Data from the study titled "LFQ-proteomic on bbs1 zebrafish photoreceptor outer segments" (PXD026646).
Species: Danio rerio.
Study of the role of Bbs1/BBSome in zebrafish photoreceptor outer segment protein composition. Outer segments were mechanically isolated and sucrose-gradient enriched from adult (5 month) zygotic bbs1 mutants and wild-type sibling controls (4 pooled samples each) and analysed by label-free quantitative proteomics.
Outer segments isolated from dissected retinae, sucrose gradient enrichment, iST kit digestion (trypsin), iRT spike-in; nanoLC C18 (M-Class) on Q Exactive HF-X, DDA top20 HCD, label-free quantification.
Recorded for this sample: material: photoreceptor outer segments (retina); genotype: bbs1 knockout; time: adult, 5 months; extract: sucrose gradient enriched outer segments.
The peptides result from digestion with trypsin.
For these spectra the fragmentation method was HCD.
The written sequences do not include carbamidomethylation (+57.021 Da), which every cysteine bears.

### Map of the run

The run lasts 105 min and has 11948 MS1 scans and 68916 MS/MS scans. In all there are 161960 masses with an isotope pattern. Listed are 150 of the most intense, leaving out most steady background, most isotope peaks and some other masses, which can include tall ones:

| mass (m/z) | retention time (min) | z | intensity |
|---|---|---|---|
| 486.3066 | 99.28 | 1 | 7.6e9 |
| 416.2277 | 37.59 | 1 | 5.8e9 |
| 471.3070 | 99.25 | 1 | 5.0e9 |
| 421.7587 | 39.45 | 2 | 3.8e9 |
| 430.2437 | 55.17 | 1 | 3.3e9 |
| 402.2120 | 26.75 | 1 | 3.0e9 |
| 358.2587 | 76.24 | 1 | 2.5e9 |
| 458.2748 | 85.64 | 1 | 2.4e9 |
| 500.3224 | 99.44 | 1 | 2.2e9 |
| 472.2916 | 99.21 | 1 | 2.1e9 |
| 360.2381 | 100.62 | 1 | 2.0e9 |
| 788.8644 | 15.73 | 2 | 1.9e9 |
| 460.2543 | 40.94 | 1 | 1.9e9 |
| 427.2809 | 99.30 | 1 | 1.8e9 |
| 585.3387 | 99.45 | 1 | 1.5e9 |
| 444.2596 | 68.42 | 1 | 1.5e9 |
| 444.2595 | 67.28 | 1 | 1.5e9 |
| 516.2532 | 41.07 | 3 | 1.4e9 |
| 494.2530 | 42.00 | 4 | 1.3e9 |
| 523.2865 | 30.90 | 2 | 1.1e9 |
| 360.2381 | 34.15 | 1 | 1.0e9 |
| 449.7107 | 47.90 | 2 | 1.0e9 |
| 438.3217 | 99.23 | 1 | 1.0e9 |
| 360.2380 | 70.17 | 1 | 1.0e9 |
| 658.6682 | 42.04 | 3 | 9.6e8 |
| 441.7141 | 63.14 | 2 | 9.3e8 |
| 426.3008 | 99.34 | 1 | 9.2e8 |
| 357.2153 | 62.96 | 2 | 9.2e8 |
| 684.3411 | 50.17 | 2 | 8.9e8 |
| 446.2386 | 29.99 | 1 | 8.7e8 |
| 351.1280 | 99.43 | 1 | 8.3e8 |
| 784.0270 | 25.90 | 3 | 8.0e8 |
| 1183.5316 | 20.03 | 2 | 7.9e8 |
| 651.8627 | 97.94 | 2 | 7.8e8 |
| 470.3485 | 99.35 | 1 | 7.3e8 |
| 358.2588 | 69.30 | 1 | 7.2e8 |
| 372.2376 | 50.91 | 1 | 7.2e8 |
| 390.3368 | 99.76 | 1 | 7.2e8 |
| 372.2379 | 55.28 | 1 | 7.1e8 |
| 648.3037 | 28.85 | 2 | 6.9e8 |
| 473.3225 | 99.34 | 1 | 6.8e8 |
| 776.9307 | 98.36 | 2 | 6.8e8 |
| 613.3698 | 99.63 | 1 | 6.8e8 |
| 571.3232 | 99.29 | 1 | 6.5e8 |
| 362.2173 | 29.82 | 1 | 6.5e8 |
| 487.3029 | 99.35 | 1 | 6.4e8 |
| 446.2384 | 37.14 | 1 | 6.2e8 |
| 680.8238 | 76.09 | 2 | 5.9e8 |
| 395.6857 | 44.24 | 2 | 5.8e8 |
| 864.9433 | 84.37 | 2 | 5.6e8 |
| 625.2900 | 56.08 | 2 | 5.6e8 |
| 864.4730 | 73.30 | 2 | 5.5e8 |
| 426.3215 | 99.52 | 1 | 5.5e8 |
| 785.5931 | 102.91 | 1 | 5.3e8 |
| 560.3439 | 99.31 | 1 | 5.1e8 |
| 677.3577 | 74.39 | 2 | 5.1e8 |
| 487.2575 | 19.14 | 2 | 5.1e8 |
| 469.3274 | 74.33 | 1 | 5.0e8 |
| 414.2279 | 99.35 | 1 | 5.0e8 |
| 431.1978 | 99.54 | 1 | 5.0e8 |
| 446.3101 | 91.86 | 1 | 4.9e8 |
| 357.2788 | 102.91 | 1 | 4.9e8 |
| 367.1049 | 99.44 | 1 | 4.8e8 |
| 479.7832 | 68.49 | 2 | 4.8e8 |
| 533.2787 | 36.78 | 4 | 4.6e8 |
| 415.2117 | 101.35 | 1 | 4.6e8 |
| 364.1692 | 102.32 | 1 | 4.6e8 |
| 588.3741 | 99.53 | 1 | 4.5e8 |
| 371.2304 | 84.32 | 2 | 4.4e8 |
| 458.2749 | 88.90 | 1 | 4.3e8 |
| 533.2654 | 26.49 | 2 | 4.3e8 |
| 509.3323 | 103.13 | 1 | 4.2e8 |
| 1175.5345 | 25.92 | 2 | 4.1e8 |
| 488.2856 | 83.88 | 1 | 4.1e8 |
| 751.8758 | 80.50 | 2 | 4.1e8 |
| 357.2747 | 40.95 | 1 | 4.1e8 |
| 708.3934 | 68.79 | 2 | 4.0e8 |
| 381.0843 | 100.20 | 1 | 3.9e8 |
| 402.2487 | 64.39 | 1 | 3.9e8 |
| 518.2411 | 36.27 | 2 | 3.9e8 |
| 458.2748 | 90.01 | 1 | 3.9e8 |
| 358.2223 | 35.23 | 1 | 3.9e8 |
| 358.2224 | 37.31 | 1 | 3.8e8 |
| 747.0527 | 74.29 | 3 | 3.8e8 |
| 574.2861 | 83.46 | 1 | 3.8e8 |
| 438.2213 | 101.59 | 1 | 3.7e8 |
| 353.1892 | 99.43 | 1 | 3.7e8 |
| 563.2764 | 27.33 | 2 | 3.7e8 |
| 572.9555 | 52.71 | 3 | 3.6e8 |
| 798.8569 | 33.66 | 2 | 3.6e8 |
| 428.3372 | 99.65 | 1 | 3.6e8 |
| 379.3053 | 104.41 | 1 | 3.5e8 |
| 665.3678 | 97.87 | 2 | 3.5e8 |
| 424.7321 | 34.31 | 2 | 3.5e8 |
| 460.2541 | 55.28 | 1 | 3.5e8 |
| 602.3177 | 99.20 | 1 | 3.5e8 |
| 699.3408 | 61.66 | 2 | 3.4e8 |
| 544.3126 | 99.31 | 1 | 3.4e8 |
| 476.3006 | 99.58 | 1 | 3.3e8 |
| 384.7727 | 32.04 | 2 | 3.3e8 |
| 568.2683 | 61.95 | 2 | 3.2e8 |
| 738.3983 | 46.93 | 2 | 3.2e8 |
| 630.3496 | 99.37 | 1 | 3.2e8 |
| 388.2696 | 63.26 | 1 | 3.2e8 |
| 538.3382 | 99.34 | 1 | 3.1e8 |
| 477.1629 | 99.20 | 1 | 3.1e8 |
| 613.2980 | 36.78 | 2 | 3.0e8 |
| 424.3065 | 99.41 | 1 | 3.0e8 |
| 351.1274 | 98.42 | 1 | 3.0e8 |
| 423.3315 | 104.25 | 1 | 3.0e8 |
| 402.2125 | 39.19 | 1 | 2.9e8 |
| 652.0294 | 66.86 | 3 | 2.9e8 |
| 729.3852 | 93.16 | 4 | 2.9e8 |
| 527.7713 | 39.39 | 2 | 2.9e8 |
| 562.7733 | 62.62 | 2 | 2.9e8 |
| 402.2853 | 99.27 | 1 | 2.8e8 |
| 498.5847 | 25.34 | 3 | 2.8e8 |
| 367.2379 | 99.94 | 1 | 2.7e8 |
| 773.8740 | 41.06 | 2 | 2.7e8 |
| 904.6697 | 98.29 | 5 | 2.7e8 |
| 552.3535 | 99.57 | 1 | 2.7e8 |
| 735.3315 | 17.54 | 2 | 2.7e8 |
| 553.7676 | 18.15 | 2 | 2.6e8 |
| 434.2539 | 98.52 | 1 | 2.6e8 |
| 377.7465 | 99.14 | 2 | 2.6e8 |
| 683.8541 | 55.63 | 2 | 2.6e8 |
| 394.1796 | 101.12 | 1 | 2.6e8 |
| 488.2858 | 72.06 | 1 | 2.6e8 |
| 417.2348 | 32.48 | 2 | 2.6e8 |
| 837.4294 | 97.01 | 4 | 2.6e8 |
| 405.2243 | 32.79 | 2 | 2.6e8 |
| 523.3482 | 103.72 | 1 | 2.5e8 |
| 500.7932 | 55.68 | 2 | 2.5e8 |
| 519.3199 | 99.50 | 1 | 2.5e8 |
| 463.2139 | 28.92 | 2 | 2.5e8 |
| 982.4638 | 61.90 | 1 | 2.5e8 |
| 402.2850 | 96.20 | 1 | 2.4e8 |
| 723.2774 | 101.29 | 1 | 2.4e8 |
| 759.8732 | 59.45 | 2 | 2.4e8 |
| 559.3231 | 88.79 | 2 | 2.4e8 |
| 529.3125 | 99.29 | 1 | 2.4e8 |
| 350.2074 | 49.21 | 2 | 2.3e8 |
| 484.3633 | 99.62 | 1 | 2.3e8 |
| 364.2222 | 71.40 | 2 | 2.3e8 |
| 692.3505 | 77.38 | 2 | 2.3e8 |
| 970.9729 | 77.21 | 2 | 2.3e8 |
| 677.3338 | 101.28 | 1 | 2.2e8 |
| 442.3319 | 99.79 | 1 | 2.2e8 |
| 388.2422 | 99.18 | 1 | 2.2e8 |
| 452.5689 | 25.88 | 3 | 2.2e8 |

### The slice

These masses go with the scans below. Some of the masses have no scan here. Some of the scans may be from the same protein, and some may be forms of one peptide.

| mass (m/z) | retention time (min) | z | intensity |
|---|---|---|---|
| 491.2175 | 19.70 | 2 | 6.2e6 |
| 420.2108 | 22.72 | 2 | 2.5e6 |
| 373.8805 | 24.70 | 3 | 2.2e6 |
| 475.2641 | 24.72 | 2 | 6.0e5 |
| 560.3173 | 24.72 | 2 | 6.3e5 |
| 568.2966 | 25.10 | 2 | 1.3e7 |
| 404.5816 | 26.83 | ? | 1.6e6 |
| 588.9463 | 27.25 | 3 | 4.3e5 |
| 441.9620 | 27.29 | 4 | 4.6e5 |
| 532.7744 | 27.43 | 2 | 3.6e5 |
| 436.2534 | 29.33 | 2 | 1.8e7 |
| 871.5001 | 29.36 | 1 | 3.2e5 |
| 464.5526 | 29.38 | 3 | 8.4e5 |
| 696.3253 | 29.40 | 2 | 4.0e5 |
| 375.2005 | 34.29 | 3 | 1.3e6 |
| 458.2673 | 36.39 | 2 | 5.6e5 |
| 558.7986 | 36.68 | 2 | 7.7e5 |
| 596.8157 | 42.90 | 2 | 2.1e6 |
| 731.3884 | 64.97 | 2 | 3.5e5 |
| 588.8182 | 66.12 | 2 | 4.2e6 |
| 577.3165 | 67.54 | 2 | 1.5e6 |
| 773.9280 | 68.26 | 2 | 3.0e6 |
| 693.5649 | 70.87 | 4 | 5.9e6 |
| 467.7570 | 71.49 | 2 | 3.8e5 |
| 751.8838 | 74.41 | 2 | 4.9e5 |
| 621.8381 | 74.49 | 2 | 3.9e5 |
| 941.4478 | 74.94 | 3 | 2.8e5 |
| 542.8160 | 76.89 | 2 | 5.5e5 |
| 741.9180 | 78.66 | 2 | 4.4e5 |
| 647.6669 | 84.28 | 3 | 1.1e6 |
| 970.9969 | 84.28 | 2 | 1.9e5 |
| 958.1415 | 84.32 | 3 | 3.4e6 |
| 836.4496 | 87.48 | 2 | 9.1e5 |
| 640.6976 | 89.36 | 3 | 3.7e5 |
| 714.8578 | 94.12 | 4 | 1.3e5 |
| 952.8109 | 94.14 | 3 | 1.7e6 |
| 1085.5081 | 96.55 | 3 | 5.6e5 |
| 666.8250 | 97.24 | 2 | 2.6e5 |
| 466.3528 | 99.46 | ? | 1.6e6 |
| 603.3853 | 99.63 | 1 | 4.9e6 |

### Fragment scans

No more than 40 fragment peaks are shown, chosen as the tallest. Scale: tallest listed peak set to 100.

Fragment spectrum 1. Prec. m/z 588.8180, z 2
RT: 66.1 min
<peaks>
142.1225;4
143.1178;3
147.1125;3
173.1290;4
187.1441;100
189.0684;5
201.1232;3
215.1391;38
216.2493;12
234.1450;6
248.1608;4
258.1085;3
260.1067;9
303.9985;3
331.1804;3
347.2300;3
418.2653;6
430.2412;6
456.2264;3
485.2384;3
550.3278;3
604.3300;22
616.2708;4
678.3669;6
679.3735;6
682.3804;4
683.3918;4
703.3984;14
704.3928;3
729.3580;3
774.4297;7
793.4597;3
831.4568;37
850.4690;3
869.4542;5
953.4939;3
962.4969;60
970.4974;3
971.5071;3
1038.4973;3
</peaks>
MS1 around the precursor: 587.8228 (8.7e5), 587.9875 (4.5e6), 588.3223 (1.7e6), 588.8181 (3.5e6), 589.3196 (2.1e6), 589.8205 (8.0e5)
Interpreted peaks: 147.1125 y1 +K; 234.1450 y2 +S; 347.2300 y3 +I; 418.2653 y4 +A; 604.3300 y6 +GE; 703.3984 y7 +V; 774.4297 y8 +A; 831.4568 y9 +G; 962.4969 y10 +M; 215.1391 b2 +TI; 456.2264 b5-H2O; 187.1441 a2; 173.1290 int(IS-CO); 189.0684 int(MG); 201.1232 int(IS); 258.1085 int(GEA); 260.1067 int(MGA)
Candidates, best first: {"TIMGAVGEAISK": "99%"}

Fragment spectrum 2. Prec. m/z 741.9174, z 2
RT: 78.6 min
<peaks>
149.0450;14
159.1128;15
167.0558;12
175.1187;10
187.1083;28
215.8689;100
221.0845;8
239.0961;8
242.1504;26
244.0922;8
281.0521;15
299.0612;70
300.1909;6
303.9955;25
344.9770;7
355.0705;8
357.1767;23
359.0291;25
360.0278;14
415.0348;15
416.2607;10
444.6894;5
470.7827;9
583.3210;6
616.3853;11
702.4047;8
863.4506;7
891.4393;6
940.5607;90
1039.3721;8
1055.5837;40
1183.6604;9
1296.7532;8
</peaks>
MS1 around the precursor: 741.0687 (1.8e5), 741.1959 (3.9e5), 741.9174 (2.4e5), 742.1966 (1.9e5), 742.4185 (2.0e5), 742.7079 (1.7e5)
Interpreted peaks: 175.1187 y1 +R; 416.2607 y3 +LQ; 616.3853 y5 +SL; 940.5607 y8 +PNL; 470.7827 y8^2+; 1055.5837 y9 +D; 1183.6604 y10 +Q; 187.1083 b2 +SV; 300.1909 b3 +L; 583.3210 y10-H2O^2+; 159.1128 a2; 357.1767 int(LQD)
Candidates, best first: {"SVLQDPNLSLLQR": "99%"}

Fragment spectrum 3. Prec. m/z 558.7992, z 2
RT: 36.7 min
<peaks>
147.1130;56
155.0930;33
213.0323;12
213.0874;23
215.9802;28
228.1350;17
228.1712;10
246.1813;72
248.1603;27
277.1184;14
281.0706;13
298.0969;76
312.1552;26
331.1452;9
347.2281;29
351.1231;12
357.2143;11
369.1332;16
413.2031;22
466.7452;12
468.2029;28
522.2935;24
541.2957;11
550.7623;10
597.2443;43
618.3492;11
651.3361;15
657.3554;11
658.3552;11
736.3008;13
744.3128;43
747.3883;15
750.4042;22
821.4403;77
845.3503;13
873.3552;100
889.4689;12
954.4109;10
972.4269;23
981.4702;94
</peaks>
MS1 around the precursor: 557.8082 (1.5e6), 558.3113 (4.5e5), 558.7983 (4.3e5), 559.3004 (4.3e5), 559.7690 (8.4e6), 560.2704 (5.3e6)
Interpreted peaks: 147.1130 y1 +K; 618.3492 y6; 747.3883 y7 +E; 889.4689 y9 +AA; 228.1350 b2 +LN
Candidates, best first: {"LNAAEGSDVLK": "90%"}
Looks chimeric with: HCAVEFEVK/2 at m/z 559.77, with 246.1813 y2; 298.0969 b2; 369.1332 b3; 468.2029 b4; 522.2935 y4; 597.2443 b5; 651.3361 y5; 744.3128 b6; 750.4042 y6; 821.4403 y7; 873.3552 b7; 972.4269 b8; 981.4702 y8

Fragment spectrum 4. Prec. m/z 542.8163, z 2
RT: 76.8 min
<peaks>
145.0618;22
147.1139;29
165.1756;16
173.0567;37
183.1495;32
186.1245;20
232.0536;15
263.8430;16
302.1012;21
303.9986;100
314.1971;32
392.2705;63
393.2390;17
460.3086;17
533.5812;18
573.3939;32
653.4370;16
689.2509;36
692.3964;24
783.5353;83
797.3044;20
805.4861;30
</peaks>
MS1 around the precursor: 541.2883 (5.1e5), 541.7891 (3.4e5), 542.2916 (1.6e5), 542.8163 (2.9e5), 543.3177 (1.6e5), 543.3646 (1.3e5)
Interpreted peaks: 147.1139 y1 +K; 460.3086 y4 +ISL; 573.3939 y5 +L; 783.5353 y7 +PI; 392.2705 y7^2+; 173.0567 b2 +DG; 302.1012 b3 +E; 145.0618 a2
Candidates, best first: {"DGEPILISLK": "99%"}

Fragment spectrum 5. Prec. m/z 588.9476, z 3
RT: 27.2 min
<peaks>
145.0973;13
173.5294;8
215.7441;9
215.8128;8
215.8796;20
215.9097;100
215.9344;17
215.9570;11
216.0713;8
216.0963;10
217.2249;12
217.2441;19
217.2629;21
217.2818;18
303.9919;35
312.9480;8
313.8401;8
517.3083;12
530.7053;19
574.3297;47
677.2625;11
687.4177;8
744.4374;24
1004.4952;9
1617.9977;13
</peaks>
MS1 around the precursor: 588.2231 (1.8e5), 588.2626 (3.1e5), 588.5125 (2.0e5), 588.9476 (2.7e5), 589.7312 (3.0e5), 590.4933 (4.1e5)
Interpreted peaks: 517.3083 y5; 574.3297 y6 +G; 687.4177 y7 +L; 744.4374 y8 +G; 530.7053 b11-H2O^2+; 216.0963 int(GGT)
Candidates, best first: {"EEDGHHSGTAGLGGTAIR": "60%", "something else": "40%"}

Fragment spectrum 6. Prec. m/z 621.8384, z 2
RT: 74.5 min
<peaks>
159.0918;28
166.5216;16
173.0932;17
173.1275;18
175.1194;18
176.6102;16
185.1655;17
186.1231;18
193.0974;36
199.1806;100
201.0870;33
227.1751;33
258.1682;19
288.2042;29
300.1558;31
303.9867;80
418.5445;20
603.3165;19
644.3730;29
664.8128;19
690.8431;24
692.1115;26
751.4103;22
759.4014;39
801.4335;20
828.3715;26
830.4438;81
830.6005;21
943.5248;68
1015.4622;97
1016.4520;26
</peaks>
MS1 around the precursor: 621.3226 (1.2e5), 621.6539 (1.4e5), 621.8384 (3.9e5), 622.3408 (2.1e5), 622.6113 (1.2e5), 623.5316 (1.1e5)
Interpreted peaks: 175.1194 y1 +R; 288.2042 y2 +L; 644.3730 y5 +IQD; 759.4014 y6 +D; 830.4438 y7 +A; 943.5248 y8 +L; 201.0870 b2 +EA; 300.1558 b3 +V; 173.0932 a2
Candidates, best first: {"EAVLADIQDLR": "99%"}

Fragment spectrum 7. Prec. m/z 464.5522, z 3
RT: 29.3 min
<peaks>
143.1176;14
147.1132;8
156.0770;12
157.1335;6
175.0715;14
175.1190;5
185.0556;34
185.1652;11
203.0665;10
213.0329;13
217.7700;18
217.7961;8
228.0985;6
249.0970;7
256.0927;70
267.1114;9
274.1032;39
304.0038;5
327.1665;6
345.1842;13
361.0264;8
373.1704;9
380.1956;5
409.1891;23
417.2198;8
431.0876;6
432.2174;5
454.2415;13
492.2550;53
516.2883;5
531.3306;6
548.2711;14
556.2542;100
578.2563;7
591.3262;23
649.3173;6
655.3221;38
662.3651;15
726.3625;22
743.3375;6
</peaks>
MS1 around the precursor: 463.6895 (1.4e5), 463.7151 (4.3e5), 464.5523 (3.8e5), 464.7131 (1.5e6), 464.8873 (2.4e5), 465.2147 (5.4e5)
Interpreted peaks: 147.1132 y1 +K; 548.2711 y5; 649.3173 y6 +T; 267.1114 b2 +EH; 380.1956 b3 +I; 743.3375 b6 +SEF; 249.0970 b2-H2O; 578.2563 b5-H2O
Candidates, best first: {"EHISEFTSEANK": "90%"}
Looks chimeric with: DSAVFSM[+15.9949]R/2 at m/z 464.71, with 175.1190 y1; 203.0665 b2; 274.1032 b3; 409.1891 y3; 556.2542 y4; 655.3221 y5; 726.3625 y6

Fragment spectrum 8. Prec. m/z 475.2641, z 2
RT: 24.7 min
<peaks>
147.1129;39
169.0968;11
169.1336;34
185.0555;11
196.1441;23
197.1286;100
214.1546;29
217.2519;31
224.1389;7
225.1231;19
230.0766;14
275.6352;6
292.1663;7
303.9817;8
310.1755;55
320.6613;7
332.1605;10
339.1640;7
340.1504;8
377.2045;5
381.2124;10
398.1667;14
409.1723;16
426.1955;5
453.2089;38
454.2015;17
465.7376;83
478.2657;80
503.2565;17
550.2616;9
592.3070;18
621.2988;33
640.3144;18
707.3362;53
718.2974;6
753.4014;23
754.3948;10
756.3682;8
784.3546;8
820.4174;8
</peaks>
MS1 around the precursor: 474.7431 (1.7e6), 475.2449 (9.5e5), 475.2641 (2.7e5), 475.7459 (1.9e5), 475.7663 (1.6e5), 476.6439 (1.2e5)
Interpreted peaks: 147.1129 y1 +K; 503.2565 y5; 640.3144 y6 +H; 320.6613 y6^2+; 753.4014 y7 +L; 377.2045 y7^2+; 197.1286 b2 +PV; 224.1389 b4^2+ +LH; 169.1336 a2
Candidates, best first: {"PVLHGQGNK": "95%"}

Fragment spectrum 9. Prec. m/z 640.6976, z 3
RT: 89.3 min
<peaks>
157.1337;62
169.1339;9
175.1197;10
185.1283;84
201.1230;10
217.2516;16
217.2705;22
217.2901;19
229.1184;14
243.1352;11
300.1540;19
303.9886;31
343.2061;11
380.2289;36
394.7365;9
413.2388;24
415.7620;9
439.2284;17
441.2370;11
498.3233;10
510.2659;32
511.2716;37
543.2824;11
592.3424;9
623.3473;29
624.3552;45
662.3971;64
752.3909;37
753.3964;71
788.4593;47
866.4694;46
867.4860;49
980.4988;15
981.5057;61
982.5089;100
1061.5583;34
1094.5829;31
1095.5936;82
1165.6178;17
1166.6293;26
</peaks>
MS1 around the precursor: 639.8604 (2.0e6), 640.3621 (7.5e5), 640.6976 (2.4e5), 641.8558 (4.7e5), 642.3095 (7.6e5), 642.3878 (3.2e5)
Interpreted peaks: 592.3424 y6; 788.4593 y8 +PV; 394.7365 y8^2+; 1061.5583 y11 +GTD; 662.3971 b6; 380.2289 b7^2+ +P
Candidates, best first: {"LIHLANPVGTDPVAGFGLK via the M+1 peak": "75%", "something else": "25%"}

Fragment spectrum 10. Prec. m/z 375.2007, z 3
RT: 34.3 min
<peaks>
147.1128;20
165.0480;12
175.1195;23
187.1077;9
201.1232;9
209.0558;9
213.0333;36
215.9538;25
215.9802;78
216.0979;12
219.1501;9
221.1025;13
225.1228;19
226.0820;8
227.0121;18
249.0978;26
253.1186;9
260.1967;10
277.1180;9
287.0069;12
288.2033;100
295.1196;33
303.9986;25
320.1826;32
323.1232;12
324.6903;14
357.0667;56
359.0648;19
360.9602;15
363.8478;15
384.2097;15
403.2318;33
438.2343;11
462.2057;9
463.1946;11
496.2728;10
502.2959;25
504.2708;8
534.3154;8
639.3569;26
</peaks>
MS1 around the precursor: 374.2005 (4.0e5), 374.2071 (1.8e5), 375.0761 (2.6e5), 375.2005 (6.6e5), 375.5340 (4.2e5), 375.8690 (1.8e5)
Interpreted peaks: 175.1195 y1 +R; 288.2033 y2 +L; 403.2318 y3 +D; 502.2959 y4 +V; 639.3569 y5 +H; 320.1826 y5^2+; 384.2097 y6^2+ +Q; 496.2728 y8-H2O^2+; 226.0820 b2-H2O; 216.0979 a2
Candidates, best first: {"NELQHVDLR": "99%"}

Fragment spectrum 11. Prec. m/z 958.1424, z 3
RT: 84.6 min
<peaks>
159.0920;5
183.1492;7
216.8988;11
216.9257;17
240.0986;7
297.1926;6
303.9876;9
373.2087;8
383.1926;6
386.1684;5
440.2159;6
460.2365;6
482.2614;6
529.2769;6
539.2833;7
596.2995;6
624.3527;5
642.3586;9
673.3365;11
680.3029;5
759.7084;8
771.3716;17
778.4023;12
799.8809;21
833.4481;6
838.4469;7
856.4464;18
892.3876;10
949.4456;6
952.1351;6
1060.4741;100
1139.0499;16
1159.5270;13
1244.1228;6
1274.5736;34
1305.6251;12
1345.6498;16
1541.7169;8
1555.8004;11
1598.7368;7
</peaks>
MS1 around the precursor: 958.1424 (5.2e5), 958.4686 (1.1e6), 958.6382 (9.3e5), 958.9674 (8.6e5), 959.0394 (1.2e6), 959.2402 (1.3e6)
Interpreted peaks: 1345.6498 y11; 673.3365 y11^2+; 1555.8004 y13 +PL; 778.4023 y13^2+; 1139.0499 y19^2+; 1244.1228 y21^2+ +PL; 386.1684 b3 +QQE; 596.2995 b5 +PL; 240.0986 b2-NH3; 952.1351 p-H2O^3+; 159.0920 W immonium
Candidates, best first: {"QQEPLPYM[+15.9949]VSQPLPWQVHSVSYSR": "60%", "something else": "40%"}

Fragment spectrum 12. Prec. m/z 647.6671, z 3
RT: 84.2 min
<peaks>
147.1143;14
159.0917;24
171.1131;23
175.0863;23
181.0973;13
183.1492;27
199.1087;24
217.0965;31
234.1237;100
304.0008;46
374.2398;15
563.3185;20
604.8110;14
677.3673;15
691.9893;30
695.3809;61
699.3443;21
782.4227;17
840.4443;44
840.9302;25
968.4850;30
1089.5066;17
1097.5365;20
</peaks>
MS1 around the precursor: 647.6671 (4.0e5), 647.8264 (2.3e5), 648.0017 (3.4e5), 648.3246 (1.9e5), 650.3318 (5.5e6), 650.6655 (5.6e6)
Interpreted peaks: 147.1143 y1 +K; 374.2398 y3 +NL; 695.3809 y6 +PSH; 782.4227 y7 +S; 968.4850 y8 +W; 1097.5365 y9 +E; 840.4443 y15^2+; 677.3673 y6-H2O; 234.1237 a2; 171.1131 int(PT-CO); 181.0973 int(PT-H2O); 199.1087 int(PT); 159.0917 W immonium
Candidates, best first: {"NFPTVTALEWSPSHNLK": "90%"}

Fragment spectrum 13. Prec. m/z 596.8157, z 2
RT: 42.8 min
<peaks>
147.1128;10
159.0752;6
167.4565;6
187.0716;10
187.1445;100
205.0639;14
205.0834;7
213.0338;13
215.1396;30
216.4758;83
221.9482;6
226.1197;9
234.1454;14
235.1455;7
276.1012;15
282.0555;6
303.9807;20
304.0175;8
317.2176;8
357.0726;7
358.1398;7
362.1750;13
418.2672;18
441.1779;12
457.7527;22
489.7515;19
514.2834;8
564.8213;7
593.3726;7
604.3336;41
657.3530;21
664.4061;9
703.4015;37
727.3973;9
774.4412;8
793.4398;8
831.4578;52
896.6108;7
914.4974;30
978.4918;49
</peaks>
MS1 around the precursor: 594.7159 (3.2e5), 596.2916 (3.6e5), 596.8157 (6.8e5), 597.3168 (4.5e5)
Compared with scan 1, this peptide measures about 16.00 Da heavier. Shared peaks include that scan's b2, y1, y2, y4, y6, y7, y8 and y9. Moved by the same mass: scan 1's y10 to 978.4918.
Interpreted peaks: 147.1128 y1 +K; 234.1454 y2 +S; 418.2672 y4 +AI; 604.3336 y6 +GE; 703.4015 y7 +V; 774.4412 y8 +A; 831.4578 y9 +G; 978.4918 y10 +M[+15.9949]; 489.7515 y10^2+; 215.1396 b2 +TI; 362.1750 b3 +M[+15.9949]; 914.4974 y10-CH4SO; 457.7527 y10-CH4SO^2+; 187.1445 a2; 564.8213 p-CH4SO^2+; 159.0752 int(GE-CO); 187.0716 int(GE); 205.0639 int(M[+15.9949]G); 276.1012 int(M[+15.9949]GA)
Candidates, best first: {"TIM[+15.9949]GAVGEAISK": "99%"}

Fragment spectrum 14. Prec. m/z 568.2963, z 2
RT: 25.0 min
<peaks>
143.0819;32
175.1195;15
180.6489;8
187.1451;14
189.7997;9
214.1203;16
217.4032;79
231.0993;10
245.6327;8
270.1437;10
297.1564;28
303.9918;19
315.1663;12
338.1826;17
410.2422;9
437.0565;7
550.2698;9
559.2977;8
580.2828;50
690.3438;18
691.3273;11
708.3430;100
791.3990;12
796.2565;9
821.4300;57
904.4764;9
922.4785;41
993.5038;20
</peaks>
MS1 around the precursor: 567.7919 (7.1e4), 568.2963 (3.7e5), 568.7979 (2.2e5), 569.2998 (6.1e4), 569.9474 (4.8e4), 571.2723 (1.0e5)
Interpreted peaks: 175.1195 y1 +R; 338.1826 y2 +Y; 580.2828 y4 +NQ; 708.3430 y5 +Q; 821.4300 y6 +I; 922.4785 y7 +T; 993.5038 y8 +A; 143.0819 b2 +AA; 214.1203 b3 +A; 315.1663 b4 +T; 691.3273 y5-NH3; 904.4764 y7-H2O; 297.1564 b4-H2O; 410.2422 b5-H2O; 559.2977 p-H2O^2+
Candidates, best first: {"AAATIQNQYR": "99%"}

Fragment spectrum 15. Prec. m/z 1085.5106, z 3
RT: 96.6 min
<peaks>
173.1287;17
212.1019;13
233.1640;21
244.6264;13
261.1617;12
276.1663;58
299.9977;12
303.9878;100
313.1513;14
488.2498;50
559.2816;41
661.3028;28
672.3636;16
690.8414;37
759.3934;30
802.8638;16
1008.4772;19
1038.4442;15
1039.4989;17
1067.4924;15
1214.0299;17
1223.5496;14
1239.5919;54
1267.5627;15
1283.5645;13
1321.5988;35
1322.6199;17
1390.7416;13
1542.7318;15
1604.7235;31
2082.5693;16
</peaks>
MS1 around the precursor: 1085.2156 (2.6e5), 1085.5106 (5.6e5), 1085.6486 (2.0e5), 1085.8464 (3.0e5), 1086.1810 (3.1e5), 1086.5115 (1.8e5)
Interpreted peaks: 1038.4442 y9; 1321.5988 y12 +PSV; 661.3028 y12^2+; 1604.7235 y15 +GPE; 802.8638 y15^2+; 1008.4772 y19^2+; 1239.5919 b10; 313.1513 b3-H2O; 488.2498 int(LYPN)
Candidates, best first: {"KSDLFQEDLYPNTVGPEPSVEADDWFAGK": "60%", "something else": "40%"}

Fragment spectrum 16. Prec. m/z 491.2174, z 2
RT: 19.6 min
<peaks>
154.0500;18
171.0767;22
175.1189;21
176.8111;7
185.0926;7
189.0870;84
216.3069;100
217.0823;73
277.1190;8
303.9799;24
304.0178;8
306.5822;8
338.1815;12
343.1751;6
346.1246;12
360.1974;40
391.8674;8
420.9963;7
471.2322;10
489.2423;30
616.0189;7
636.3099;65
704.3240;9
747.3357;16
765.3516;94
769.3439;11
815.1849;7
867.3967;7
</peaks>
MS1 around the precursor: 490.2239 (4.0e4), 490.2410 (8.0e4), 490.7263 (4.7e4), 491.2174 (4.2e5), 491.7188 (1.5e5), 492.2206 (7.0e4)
Interpreted peaks: 175.1189 y1 +R; 360.1974 y3 +GQ; 489.2423 y4 +E; 636.3099 y5 +F; 765.3516 y6 +E; 217.0823 b2 +SE; 346.1246 b3 +E; 343.1751 y3-NH3; 471.2322 y4-H2O; 747.3357 y6-H2O; 189.0870 a2; 277.1190 int(EF)
Candidates, best first: {"SEEFEGQR": "99%"}

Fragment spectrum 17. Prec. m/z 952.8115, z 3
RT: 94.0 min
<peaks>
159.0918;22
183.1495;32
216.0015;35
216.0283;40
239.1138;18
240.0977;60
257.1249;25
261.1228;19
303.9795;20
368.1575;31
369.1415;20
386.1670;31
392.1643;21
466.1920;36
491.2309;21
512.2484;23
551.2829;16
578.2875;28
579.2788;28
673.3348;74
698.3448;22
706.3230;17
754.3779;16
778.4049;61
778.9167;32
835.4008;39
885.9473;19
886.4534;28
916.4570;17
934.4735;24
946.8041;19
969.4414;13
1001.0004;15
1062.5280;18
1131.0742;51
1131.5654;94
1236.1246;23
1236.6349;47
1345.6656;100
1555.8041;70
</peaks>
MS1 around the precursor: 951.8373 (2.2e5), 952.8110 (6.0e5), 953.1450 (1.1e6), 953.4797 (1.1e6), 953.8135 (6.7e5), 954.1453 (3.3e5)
Interpreted peaks: 512.2484 y4; 698.3448 y6 +SV; 835.4008 y7 +H; 934.4735 y8 +V; 1062.5280 y9 +Q; 1345.6656 y11 +PW; 673.3348 y11^2+; 1555.8041 y13 +PL; 778.4049 y13^2+; 885.9473 y15^2+ +SQ; 1001.0004 y17^2+ +MV; 1131.0742 y19^2+ +PY; 1236.1246 y21^2+ +PL; 257.1249 b2 +QQ; 386.1670 b3 +E; 916.4570 y8-H2O; 239.1138 b2-H2O; 240.0977 b2-NH3; 368.1575 b3-H2O; 369.1415 b3-NH3; 466.1920 b4-NH3; 578.2875 b5-H2O; 579.2788 b5-NH3; 969.4414 b8-H2O; 946.8041 p-H2O^3+; 261.1228 int(PY); 392.1643 int(PYM); 491.2309 int(PYMV); 706.3230 int(PYMVSQ); 159.0918 W immonium; 886.4534 y15^2+ isotope; 1236.6349 y21^2+ isotope
Candidates, best first: {"QQEPLPYMVSQPLPWQVHSVSYSR": "99%"}

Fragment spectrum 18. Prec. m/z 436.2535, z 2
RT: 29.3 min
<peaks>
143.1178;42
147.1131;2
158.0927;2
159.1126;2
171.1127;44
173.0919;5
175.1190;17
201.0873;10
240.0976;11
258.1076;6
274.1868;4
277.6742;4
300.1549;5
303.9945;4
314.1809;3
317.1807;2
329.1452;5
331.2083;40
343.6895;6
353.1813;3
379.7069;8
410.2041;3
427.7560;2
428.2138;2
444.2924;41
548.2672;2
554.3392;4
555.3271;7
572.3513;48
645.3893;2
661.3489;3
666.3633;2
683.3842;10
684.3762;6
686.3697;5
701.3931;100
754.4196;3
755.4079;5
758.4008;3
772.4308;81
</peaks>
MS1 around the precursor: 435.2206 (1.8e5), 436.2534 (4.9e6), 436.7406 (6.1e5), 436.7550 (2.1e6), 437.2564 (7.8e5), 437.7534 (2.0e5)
Interpreted peaks: 175.1190 y1 +R; 274.1868 y2 +V; 331.2083 y3 +G; 444.2924 y4 +L; 572.3513 y5 +Q; 701.3931 y6 +E; 772.4308 y7 +A; 171.1127 b2 +VA; 300.1549 b3 +E; 428.2138 b4 +Q; 158.0927 y1-NH3; 314.1809 y3-NH3; 555.3271 y5-NH3; 683.3842 y6-H2O; 754.4196 y7-H2O; 755.4079 y7-NH3; 410.2041 b4-H2O; 143.1178 a2; 173.0919 int(AE-CO); 201.0873 int(AE); 240.0976 int(EQ-H2O); 258.1076 int(EQ); 329.1452 int(AEQ)
Candidates, best first: {"VAEQLGVR": "99%"}

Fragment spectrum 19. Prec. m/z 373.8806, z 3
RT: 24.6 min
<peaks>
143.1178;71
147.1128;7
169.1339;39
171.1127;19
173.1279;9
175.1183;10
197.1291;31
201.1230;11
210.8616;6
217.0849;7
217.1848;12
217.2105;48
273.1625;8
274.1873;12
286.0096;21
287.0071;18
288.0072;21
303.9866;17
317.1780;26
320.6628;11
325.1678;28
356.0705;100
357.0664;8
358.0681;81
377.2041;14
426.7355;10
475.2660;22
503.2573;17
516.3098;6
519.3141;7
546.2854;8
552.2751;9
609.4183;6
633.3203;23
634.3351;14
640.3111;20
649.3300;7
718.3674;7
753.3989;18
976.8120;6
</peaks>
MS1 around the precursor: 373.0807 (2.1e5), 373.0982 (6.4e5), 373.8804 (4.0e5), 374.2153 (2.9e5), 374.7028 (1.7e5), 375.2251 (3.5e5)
Against scan 8, the neutral mass is about 170.11 Da heavier. The two peak together, so the shorter may have broken off the longer in the ion source. Shared peaks include scan 8's y1, y5, y6, y6^2+, y7 and y7^2+.
Interpreted peaks: 147.1128 y1 +K; 503.2573 y5; 640.3111 y6 +H; 320.6628 y6^2+; 753.3989 y7 +L; 377.2041 y7^2+; 426.7355 y8^2+ +V; 475.2660 y9^2+ +P; 317.1780 y9^3+; 171.1127 b2 +AV; 143.1178 a2
Candidates, best first: {"AVPVLHGQGNK": "99%"}

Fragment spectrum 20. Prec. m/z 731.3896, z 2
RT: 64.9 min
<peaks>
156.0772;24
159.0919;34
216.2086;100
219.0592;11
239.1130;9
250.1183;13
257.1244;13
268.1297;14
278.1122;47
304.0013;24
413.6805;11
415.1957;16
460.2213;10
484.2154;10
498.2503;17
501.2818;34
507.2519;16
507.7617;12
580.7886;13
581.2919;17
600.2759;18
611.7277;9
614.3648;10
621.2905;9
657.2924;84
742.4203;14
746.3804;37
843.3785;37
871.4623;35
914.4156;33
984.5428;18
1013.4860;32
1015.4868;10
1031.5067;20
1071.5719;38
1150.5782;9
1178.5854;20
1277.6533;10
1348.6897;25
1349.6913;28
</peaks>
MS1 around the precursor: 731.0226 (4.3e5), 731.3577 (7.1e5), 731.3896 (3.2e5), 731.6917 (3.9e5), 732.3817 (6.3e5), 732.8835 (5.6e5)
Interpreted peaks: 501.2818 y4; 614.3648 y5 +L; 742.4203 y6 +Q; 871.4623 y7 +E; 984.5428 y8 +I; 1071.5719 y9 +S; 278.1122 b2 +YN; 460.2213 b4-H2O; 250.1183 a2
Candidates, best first: {"YNISIEQLPQTR": "99%"}

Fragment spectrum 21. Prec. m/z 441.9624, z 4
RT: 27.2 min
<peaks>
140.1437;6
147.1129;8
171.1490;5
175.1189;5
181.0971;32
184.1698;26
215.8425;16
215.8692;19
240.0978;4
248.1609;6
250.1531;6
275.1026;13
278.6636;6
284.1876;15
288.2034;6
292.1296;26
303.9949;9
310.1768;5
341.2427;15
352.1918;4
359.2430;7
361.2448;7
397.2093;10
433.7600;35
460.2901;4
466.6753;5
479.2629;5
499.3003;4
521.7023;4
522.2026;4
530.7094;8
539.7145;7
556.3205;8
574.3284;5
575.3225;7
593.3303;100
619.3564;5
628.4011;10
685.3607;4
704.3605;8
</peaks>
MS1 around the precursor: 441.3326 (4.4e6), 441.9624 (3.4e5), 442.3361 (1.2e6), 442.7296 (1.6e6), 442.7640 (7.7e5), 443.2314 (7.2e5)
Interpreted peaks: 175.1189 y1 +R; 288.2034 y2 +I; 359.2430 y3 +A; 460.2901 y4 +T; 574.3284 y6 +GG; 539.7145 b11^2+; 499.3003 y5-H2O; 250.1531 y5-H2O^2+; 556.3205 y6-H2O; 278.6636 y6-H2O^2+; 466.6753 b9-H2O^2+; 530.7094 b11-H2O^2+
Candidates, best first: {"EEDGHHSGTAGLGGTAIR": "90%"}

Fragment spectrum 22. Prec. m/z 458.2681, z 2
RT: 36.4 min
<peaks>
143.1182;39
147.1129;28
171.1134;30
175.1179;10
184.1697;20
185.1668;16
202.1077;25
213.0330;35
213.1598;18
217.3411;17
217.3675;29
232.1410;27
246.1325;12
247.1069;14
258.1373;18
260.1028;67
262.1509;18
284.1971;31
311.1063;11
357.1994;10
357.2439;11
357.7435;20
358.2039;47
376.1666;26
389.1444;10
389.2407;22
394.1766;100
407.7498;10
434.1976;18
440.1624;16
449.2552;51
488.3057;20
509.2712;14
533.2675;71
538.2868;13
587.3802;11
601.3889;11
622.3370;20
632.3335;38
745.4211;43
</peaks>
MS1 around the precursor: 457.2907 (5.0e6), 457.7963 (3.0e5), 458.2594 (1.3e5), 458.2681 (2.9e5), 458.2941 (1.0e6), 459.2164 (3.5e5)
Interpreted peaks: 175.1179 y1 +R; 232.1410 y2 +G; 434.1976 y4 +SD; 533.2675 y5 +V; 632.3335 y6 +V; 745.4211 y7 +L; 171.1134 b2 +AV; 284.1971 b3 +L; 258.1373 y5-H2O^2+; 143.1182 a2; 449.2552 p-H2O^2+
Candidates, best first: {"AVLVVSDGR": "99%"}

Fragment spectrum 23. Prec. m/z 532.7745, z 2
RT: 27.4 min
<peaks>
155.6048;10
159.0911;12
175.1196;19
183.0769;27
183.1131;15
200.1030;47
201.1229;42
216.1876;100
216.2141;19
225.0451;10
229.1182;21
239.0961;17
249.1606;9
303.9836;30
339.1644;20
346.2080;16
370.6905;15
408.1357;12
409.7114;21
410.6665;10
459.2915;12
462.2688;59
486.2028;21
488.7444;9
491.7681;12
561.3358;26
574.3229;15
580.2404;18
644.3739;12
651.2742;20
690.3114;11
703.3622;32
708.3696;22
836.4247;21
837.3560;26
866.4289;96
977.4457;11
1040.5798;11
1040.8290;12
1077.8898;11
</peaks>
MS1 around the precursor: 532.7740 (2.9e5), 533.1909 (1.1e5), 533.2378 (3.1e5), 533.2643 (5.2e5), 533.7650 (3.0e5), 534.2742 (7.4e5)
Interpreted peaks: 175.1196 y1 +R; 462.2688 y4 +SSI; 561.3358 y5 +V; 708.3696 y6 +M[+15.9949]; 836.4247 y7 +Q; 229.1182 b2 +EV; 690.3114 b6; 644.3739 y6-CH4SO; 409.7114 y7-H2O^2+; 339.1644 b3-H2O; 486.2028 b4-H2O; 201.1229 a2
Candidates, best first: {"EVQM[+15.9949]VSSIR": "99%"}
Looks chimeric with: AQYEDIAQK/2 at m/z 533.26, with 200.1030 b2; 346.2080 y3; 459.2915 y4; 574.3229 y5; 703.3622 y6; 866.4289 y7

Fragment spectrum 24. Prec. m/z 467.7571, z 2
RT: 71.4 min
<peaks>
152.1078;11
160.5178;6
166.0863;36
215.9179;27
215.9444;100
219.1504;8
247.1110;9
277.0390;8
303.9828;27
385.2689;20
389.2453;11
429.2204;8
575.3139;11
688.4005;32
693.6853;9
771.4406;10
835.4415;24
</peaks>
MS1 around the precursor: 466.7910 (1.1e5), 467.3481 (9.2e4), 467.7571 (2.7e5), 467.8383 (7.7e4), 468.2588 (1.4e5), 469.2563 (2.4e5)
Interpreted peaks: 389.2453 y3 +ELK; 575.3139 y4 +W; 688.4005 y5 +L; 835.4415 y6 +M[+15.9949]; 247.1110 b2 +VM[+15.9949]; 771.4406 y6-CH4SO
Candidates, best first: {"VM[+15.9949]LWELK": "99%"}

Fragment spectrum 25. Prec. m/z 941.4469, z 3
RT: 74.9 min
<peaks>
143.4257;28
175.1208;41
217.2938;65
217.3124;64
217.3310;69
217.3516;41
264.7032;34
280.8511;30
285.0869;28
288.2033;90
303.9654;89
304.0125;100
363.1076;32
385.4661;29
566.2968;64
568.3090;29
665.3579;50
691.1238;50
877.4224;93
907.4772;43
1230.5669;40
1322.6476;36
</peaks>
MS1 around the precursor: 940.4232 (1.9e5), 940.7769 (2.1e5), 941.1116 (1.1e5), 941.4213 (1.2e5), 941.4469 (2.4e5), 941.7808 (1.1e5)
Interpreted peaks: 175.1208 y1 +R; 288.2033 y2 +L; 566.2968 y4 +YD; 665.3579 y5 +V; 907.4772 y7 +EL; 1230.5669 b12
Candidates, best first: {"STTPSPNETVTDPEQNSQELVYDLR via the M+2 peak": "90%"}

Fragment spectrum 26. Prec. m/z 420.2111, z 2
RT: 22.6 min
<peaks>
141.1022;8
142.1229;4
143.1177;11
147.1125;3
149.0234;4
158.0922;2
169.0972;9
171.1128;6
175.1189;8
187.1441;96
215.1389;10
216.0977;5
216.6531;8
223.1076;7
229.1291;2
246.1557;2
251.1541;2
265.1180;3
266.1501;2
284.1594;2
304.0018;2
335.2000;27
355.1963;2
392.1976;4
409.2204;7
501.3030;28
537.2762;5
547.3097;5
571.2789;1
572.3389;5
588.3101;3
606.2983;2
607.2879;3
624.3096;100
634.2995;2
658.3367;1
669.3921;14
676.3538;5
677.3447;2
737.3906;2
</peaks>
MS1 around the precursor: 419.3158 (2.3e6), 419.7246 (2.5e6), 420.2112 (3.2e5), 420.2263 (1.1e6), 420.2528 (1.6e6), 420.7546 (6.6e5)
Interpreted peaks: 147.1125 y1 +K; 547.3097 y5; 676.3538 y6 +E; 658.3367 y6-H2O; 265.1180 a2
Candidates, best first: {"YEDATLK": "60%", "something else": "40%"}

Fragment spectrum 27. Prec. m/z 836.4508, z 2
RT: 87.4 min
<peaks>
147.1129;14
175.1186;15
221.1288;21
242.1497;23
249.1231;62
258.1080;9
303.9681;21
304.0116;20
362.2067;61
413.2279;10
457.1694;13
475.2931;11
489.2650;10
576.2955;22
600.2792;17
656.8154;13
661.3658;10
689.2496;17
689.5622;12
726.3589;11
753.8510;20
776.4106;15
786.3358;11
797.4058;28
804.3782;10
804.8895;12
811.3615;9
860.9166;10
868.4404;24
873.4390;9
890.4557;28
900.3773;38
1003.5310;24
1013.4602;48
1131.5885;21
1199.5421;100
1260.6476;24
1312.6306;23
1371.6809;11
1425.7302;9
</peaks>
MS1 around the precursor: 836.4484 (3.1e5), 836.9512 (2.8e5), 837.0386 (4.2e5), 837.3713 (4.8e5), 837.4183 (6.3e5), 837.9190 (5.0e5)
Interpreted peaks: 147.1129 y1 +K; 489.2650 y4 +NDI; 576.2955 y5 +S; 776.4106 y7 +SL; 890.4557 y8 +N; 1003.5310 y9 +L; 1131.5885 y10 +Q; 1260.6476 y11 +E; 873.4390 y8-NH3; 1371.6809 y12-NH3
Candidates, best first: {"GLIQEQLNSLSNDIK": "99%"}
Looks chimeric with: TFLIWINEEDHTR/2 at m/z 837.42, with 175.1186 y1; 249.1231 b2; 362.2067 b3; 475.2931 b4; 661.3658 b5; 786.3358 y6; 900.3773 y7; 1013.4602 y8; 1199.5421 y9; 1312.6306 y10

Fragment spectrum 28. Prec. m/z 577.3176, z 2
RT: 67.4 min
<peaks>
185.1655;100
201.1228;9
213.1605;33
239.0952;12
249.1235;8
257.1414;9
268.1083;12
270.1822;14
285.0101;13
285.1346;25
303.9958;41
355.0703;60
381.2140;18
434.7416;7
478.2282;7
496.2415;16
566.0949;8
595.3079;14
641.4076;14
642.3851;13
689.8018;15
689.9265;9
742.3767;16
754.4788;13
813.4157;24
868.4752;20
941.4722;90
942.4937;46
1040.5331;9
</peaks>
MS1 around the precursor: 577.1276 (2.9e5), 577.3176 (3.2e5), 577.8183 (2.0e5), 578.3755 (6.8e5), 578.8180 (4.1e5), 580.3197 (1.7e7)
Interpreted peaks: 381.2140 y3 +YAK; 496.2415 y4 +D; 595.3079 y5 +V; 742.3767 y6 +F; 813.4157 y7 +A; 941.4722 y9 +GA; 1040.5331 y10 +V; 213.1605 b2 +LV; 270.1822 b3 +G; 201.1228 y2-NH3; 478.2282 y4-H2O; 185.1655 a2
Candidates, best first: {"LVGAAFVDYAK": "99%"}

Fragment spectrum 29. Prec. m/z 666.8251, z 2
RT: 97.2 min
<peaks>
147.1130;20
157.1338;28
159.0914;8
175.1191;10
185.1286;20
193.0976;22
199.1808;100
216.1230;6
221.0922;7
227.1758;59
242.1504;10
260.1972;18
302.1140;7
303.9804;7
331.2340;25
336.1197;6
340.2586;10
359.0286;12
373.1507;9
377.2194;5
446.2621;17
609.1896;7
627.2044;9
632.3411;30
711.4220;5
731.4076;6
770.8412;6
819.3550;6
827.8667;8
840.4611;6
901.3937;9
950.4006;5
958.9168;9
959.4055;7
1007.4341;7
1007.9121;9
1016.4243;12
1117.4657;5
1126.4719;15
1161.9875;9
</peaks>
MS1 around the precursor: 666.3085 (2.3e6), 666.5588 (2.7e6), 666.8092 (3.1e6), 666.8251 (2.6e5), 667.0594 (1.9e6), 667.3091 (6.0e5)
Interpreted peaks: 175.1191 y1 +R; 711.4220 y5; 840.4611 y6 +E
Candidates, best first: {"DETFEYIIFR": "90%"}

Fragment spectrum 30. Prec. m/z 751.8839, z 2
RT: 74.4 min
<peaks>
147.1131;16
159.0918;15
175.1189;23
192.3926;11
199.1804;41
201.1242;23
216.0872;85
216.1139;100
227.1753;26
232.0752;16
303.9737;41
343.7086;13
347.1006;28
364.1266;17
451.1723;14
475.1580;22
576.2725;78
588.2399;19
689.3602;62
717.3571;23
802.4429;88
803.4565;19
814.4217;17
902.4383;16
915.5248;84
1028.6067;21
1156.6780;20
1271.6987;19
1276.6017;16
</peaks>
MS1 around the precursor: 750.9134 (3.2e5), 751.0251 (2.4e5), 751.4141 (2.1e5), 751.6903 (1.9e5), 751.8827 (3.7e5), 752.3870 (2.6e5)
Interpreted peaks: 175.1189 y1 +R; 576.2725 y5; 689.3602 y6 +L; 802.4429 y7 +L; 915.5248 y8 +L; 1028.6067 y9 +L; 1156.6780 y10 +Q; 1271.6987 y11 +D; 232.0752 b2 +CA; 347.1006 b3 +D; 475.1580 b4 +Q; 588.2399 b5 +L; 814.4217 b7 +LL; 199.1804 int(LL-CO); 227.1753 int(LL)
Candidates, best first: {"CADQLLLLGQTDR": "99%"}

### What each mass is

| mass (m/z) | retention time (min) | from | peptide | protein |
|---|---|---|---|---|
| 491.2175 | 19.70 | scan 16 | SEEFEGQR | Uncharacterized LOC110437892 (A0A286Y8Z4) |
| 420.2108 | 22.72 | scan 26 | YEDATLK (uncertain) | aipl1, if the peptide is right |
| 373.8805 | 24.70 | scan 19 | AVPVLHGQGNK | aipl1 |
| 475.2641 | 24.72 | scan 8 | PVLHGQGNK | aipl1 |
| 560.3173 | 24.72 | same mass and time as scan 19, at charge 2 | AVPVLHGQGNK | aipl1 |
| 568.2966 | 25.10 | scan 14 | AAATIQNQYR | Uncharacterized LOC110437892 (A0A286Y8Z4) |
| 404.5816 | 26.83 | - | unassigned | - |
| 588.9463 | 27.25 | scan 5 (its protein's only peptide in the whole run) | EEDGHHSGTAGLGGTAIR (uncertain) | tmem30ab, if the peptide is right (rests on one peptide) |
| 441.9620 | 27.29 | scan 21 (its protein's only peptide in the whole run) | EEDGHHSGTAGLGGTAIR | tmem30ab (rests on one peptide) |
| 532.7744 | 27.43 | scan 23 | EVQM[+15.9949]VSSIR | wdr11 |
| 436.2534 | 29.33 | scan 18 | VAEQLGVR | Uncharacterized LOC110437892 (A0A286Y8Z4) |
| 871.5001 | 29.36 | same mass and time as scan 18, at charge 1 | VAEQLGVR | Uncharacterized LOC110437892 (A0A286Y8Z4) |
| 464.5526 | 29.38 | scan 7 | EHISEFTSEANK | cnp |
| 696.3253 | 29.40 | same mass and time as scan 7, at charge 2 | EHISEFTSEANK | cnp |
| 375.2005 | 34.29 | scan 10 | NELQHVDLR | wdr11 |
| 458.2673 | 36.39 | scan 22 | AVLVVSDGR | wdr11 |
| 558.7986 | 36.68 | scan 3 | LNAAEGSDVLK | wdr11 |
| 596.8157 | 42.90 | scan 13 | TIM[+15.9949]GAVGEAISK | hbaa1 (or a close relative) |
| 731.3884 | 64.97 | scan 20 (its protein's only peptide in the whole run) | YNISIEQLPQTR | adgrb1a (rests on one peptide) |
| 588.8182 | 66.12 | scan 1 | TIMGAVGEAISK | hbaa1 (or a close relative) |
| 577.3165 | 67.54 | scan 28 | LVGAAFVDYAK | wdr11 |
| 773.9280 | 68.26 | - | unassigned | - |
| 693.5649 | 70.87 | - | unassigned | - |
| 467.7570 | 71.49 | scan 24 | VM[+15.9949]LWELK | wdr11 |
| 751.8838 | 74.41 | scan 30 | CADQLLLLGQTDR | wdr11 |
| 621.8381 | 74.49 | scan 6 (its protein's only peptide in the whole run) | EAVLADIQDLR | mtrf1l (rests on one peptide) |
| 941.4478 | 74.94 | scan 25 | STTPSPNETVTDPEQNSQELVYDLR via the M+2 peak | wdr11 |
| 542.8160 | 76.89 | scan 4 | DGEPILISLK | coro1a |
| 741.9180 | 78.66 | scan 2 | SVLQDPNLSLLQR | wdr11 |
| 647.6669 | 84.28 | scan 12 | NFPTVTALEWSPSHNLK | wdr11 |
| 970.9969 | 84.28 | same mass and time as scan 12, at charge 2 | NFPTVTALEWSPSHNLK | wdr11 |
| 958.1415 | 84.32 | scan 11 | QQEPLPYM[+15.9949]VSQPLPWQVHSVSYSR (uncertain) | Uncharacterized LOC110437892 (A0A286Y8Z4), if the peptide is right |
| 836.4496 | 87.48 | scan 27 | GLIQEQLNSLSNDIK | wdr11 |
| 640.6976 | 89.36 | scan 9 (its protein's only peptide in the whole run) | LIHLANPVGTDPVAGFGLK via the M+1 peak (uncertain) | adgrb1a, if the peptide is right (rests on one peptide) |
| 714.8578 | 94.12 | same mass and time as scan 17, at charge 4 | QQEPLPYMVSQPLPWQVHSVSYSR | Uncharacterized LOC110437892 (A0A286Y8Z4) |
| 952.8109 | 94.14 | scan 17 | QQEPLPYMVSQPLPWQVHSVSYSR | Uncharacterized LOC110437892 (A0A286Y8Z4) |
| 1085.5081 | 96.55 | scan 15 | KSDLFQEDLYPNTVGPEPSVEADDWFAGK (uncertain) | coro1a, if the peptide is right |
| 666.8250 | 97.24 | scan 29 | DETFEYIIFR | lsm14aa |
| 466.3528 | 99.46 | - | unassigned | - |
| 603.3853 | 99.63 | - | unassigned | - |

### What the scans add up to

- Scans 2, 3, 10, 12, 22, 23, 24, 25, 27, 28 and 30: 11 peptides of WD repeat-containing protein 11 (wdr11, F1QEB7). These scans cover residues 325-349, 376-391, 550-558, 614-630, 786-794, 890-917, 1001-1013, 1101-1111 and 1176-1186 of its 1239 residues.
- Scans 8 and 19: 2 peptides of Aryl-hydrocarbon-interacting protein-like 1 (aipl1, E7F4I7). These scans cover residues 177-187 of its 462 residues. Scan 26 may belong here too.
- Scans 14, 16, 17 and 18: 4 peptides of Uncharacterized LOC110437892 (LOC110437892, A0A286Y8Z4). These scans cover residues 15-22, 26-49, 54-61 and 86-95 of its 106 residues. Scan 11 may belong here too.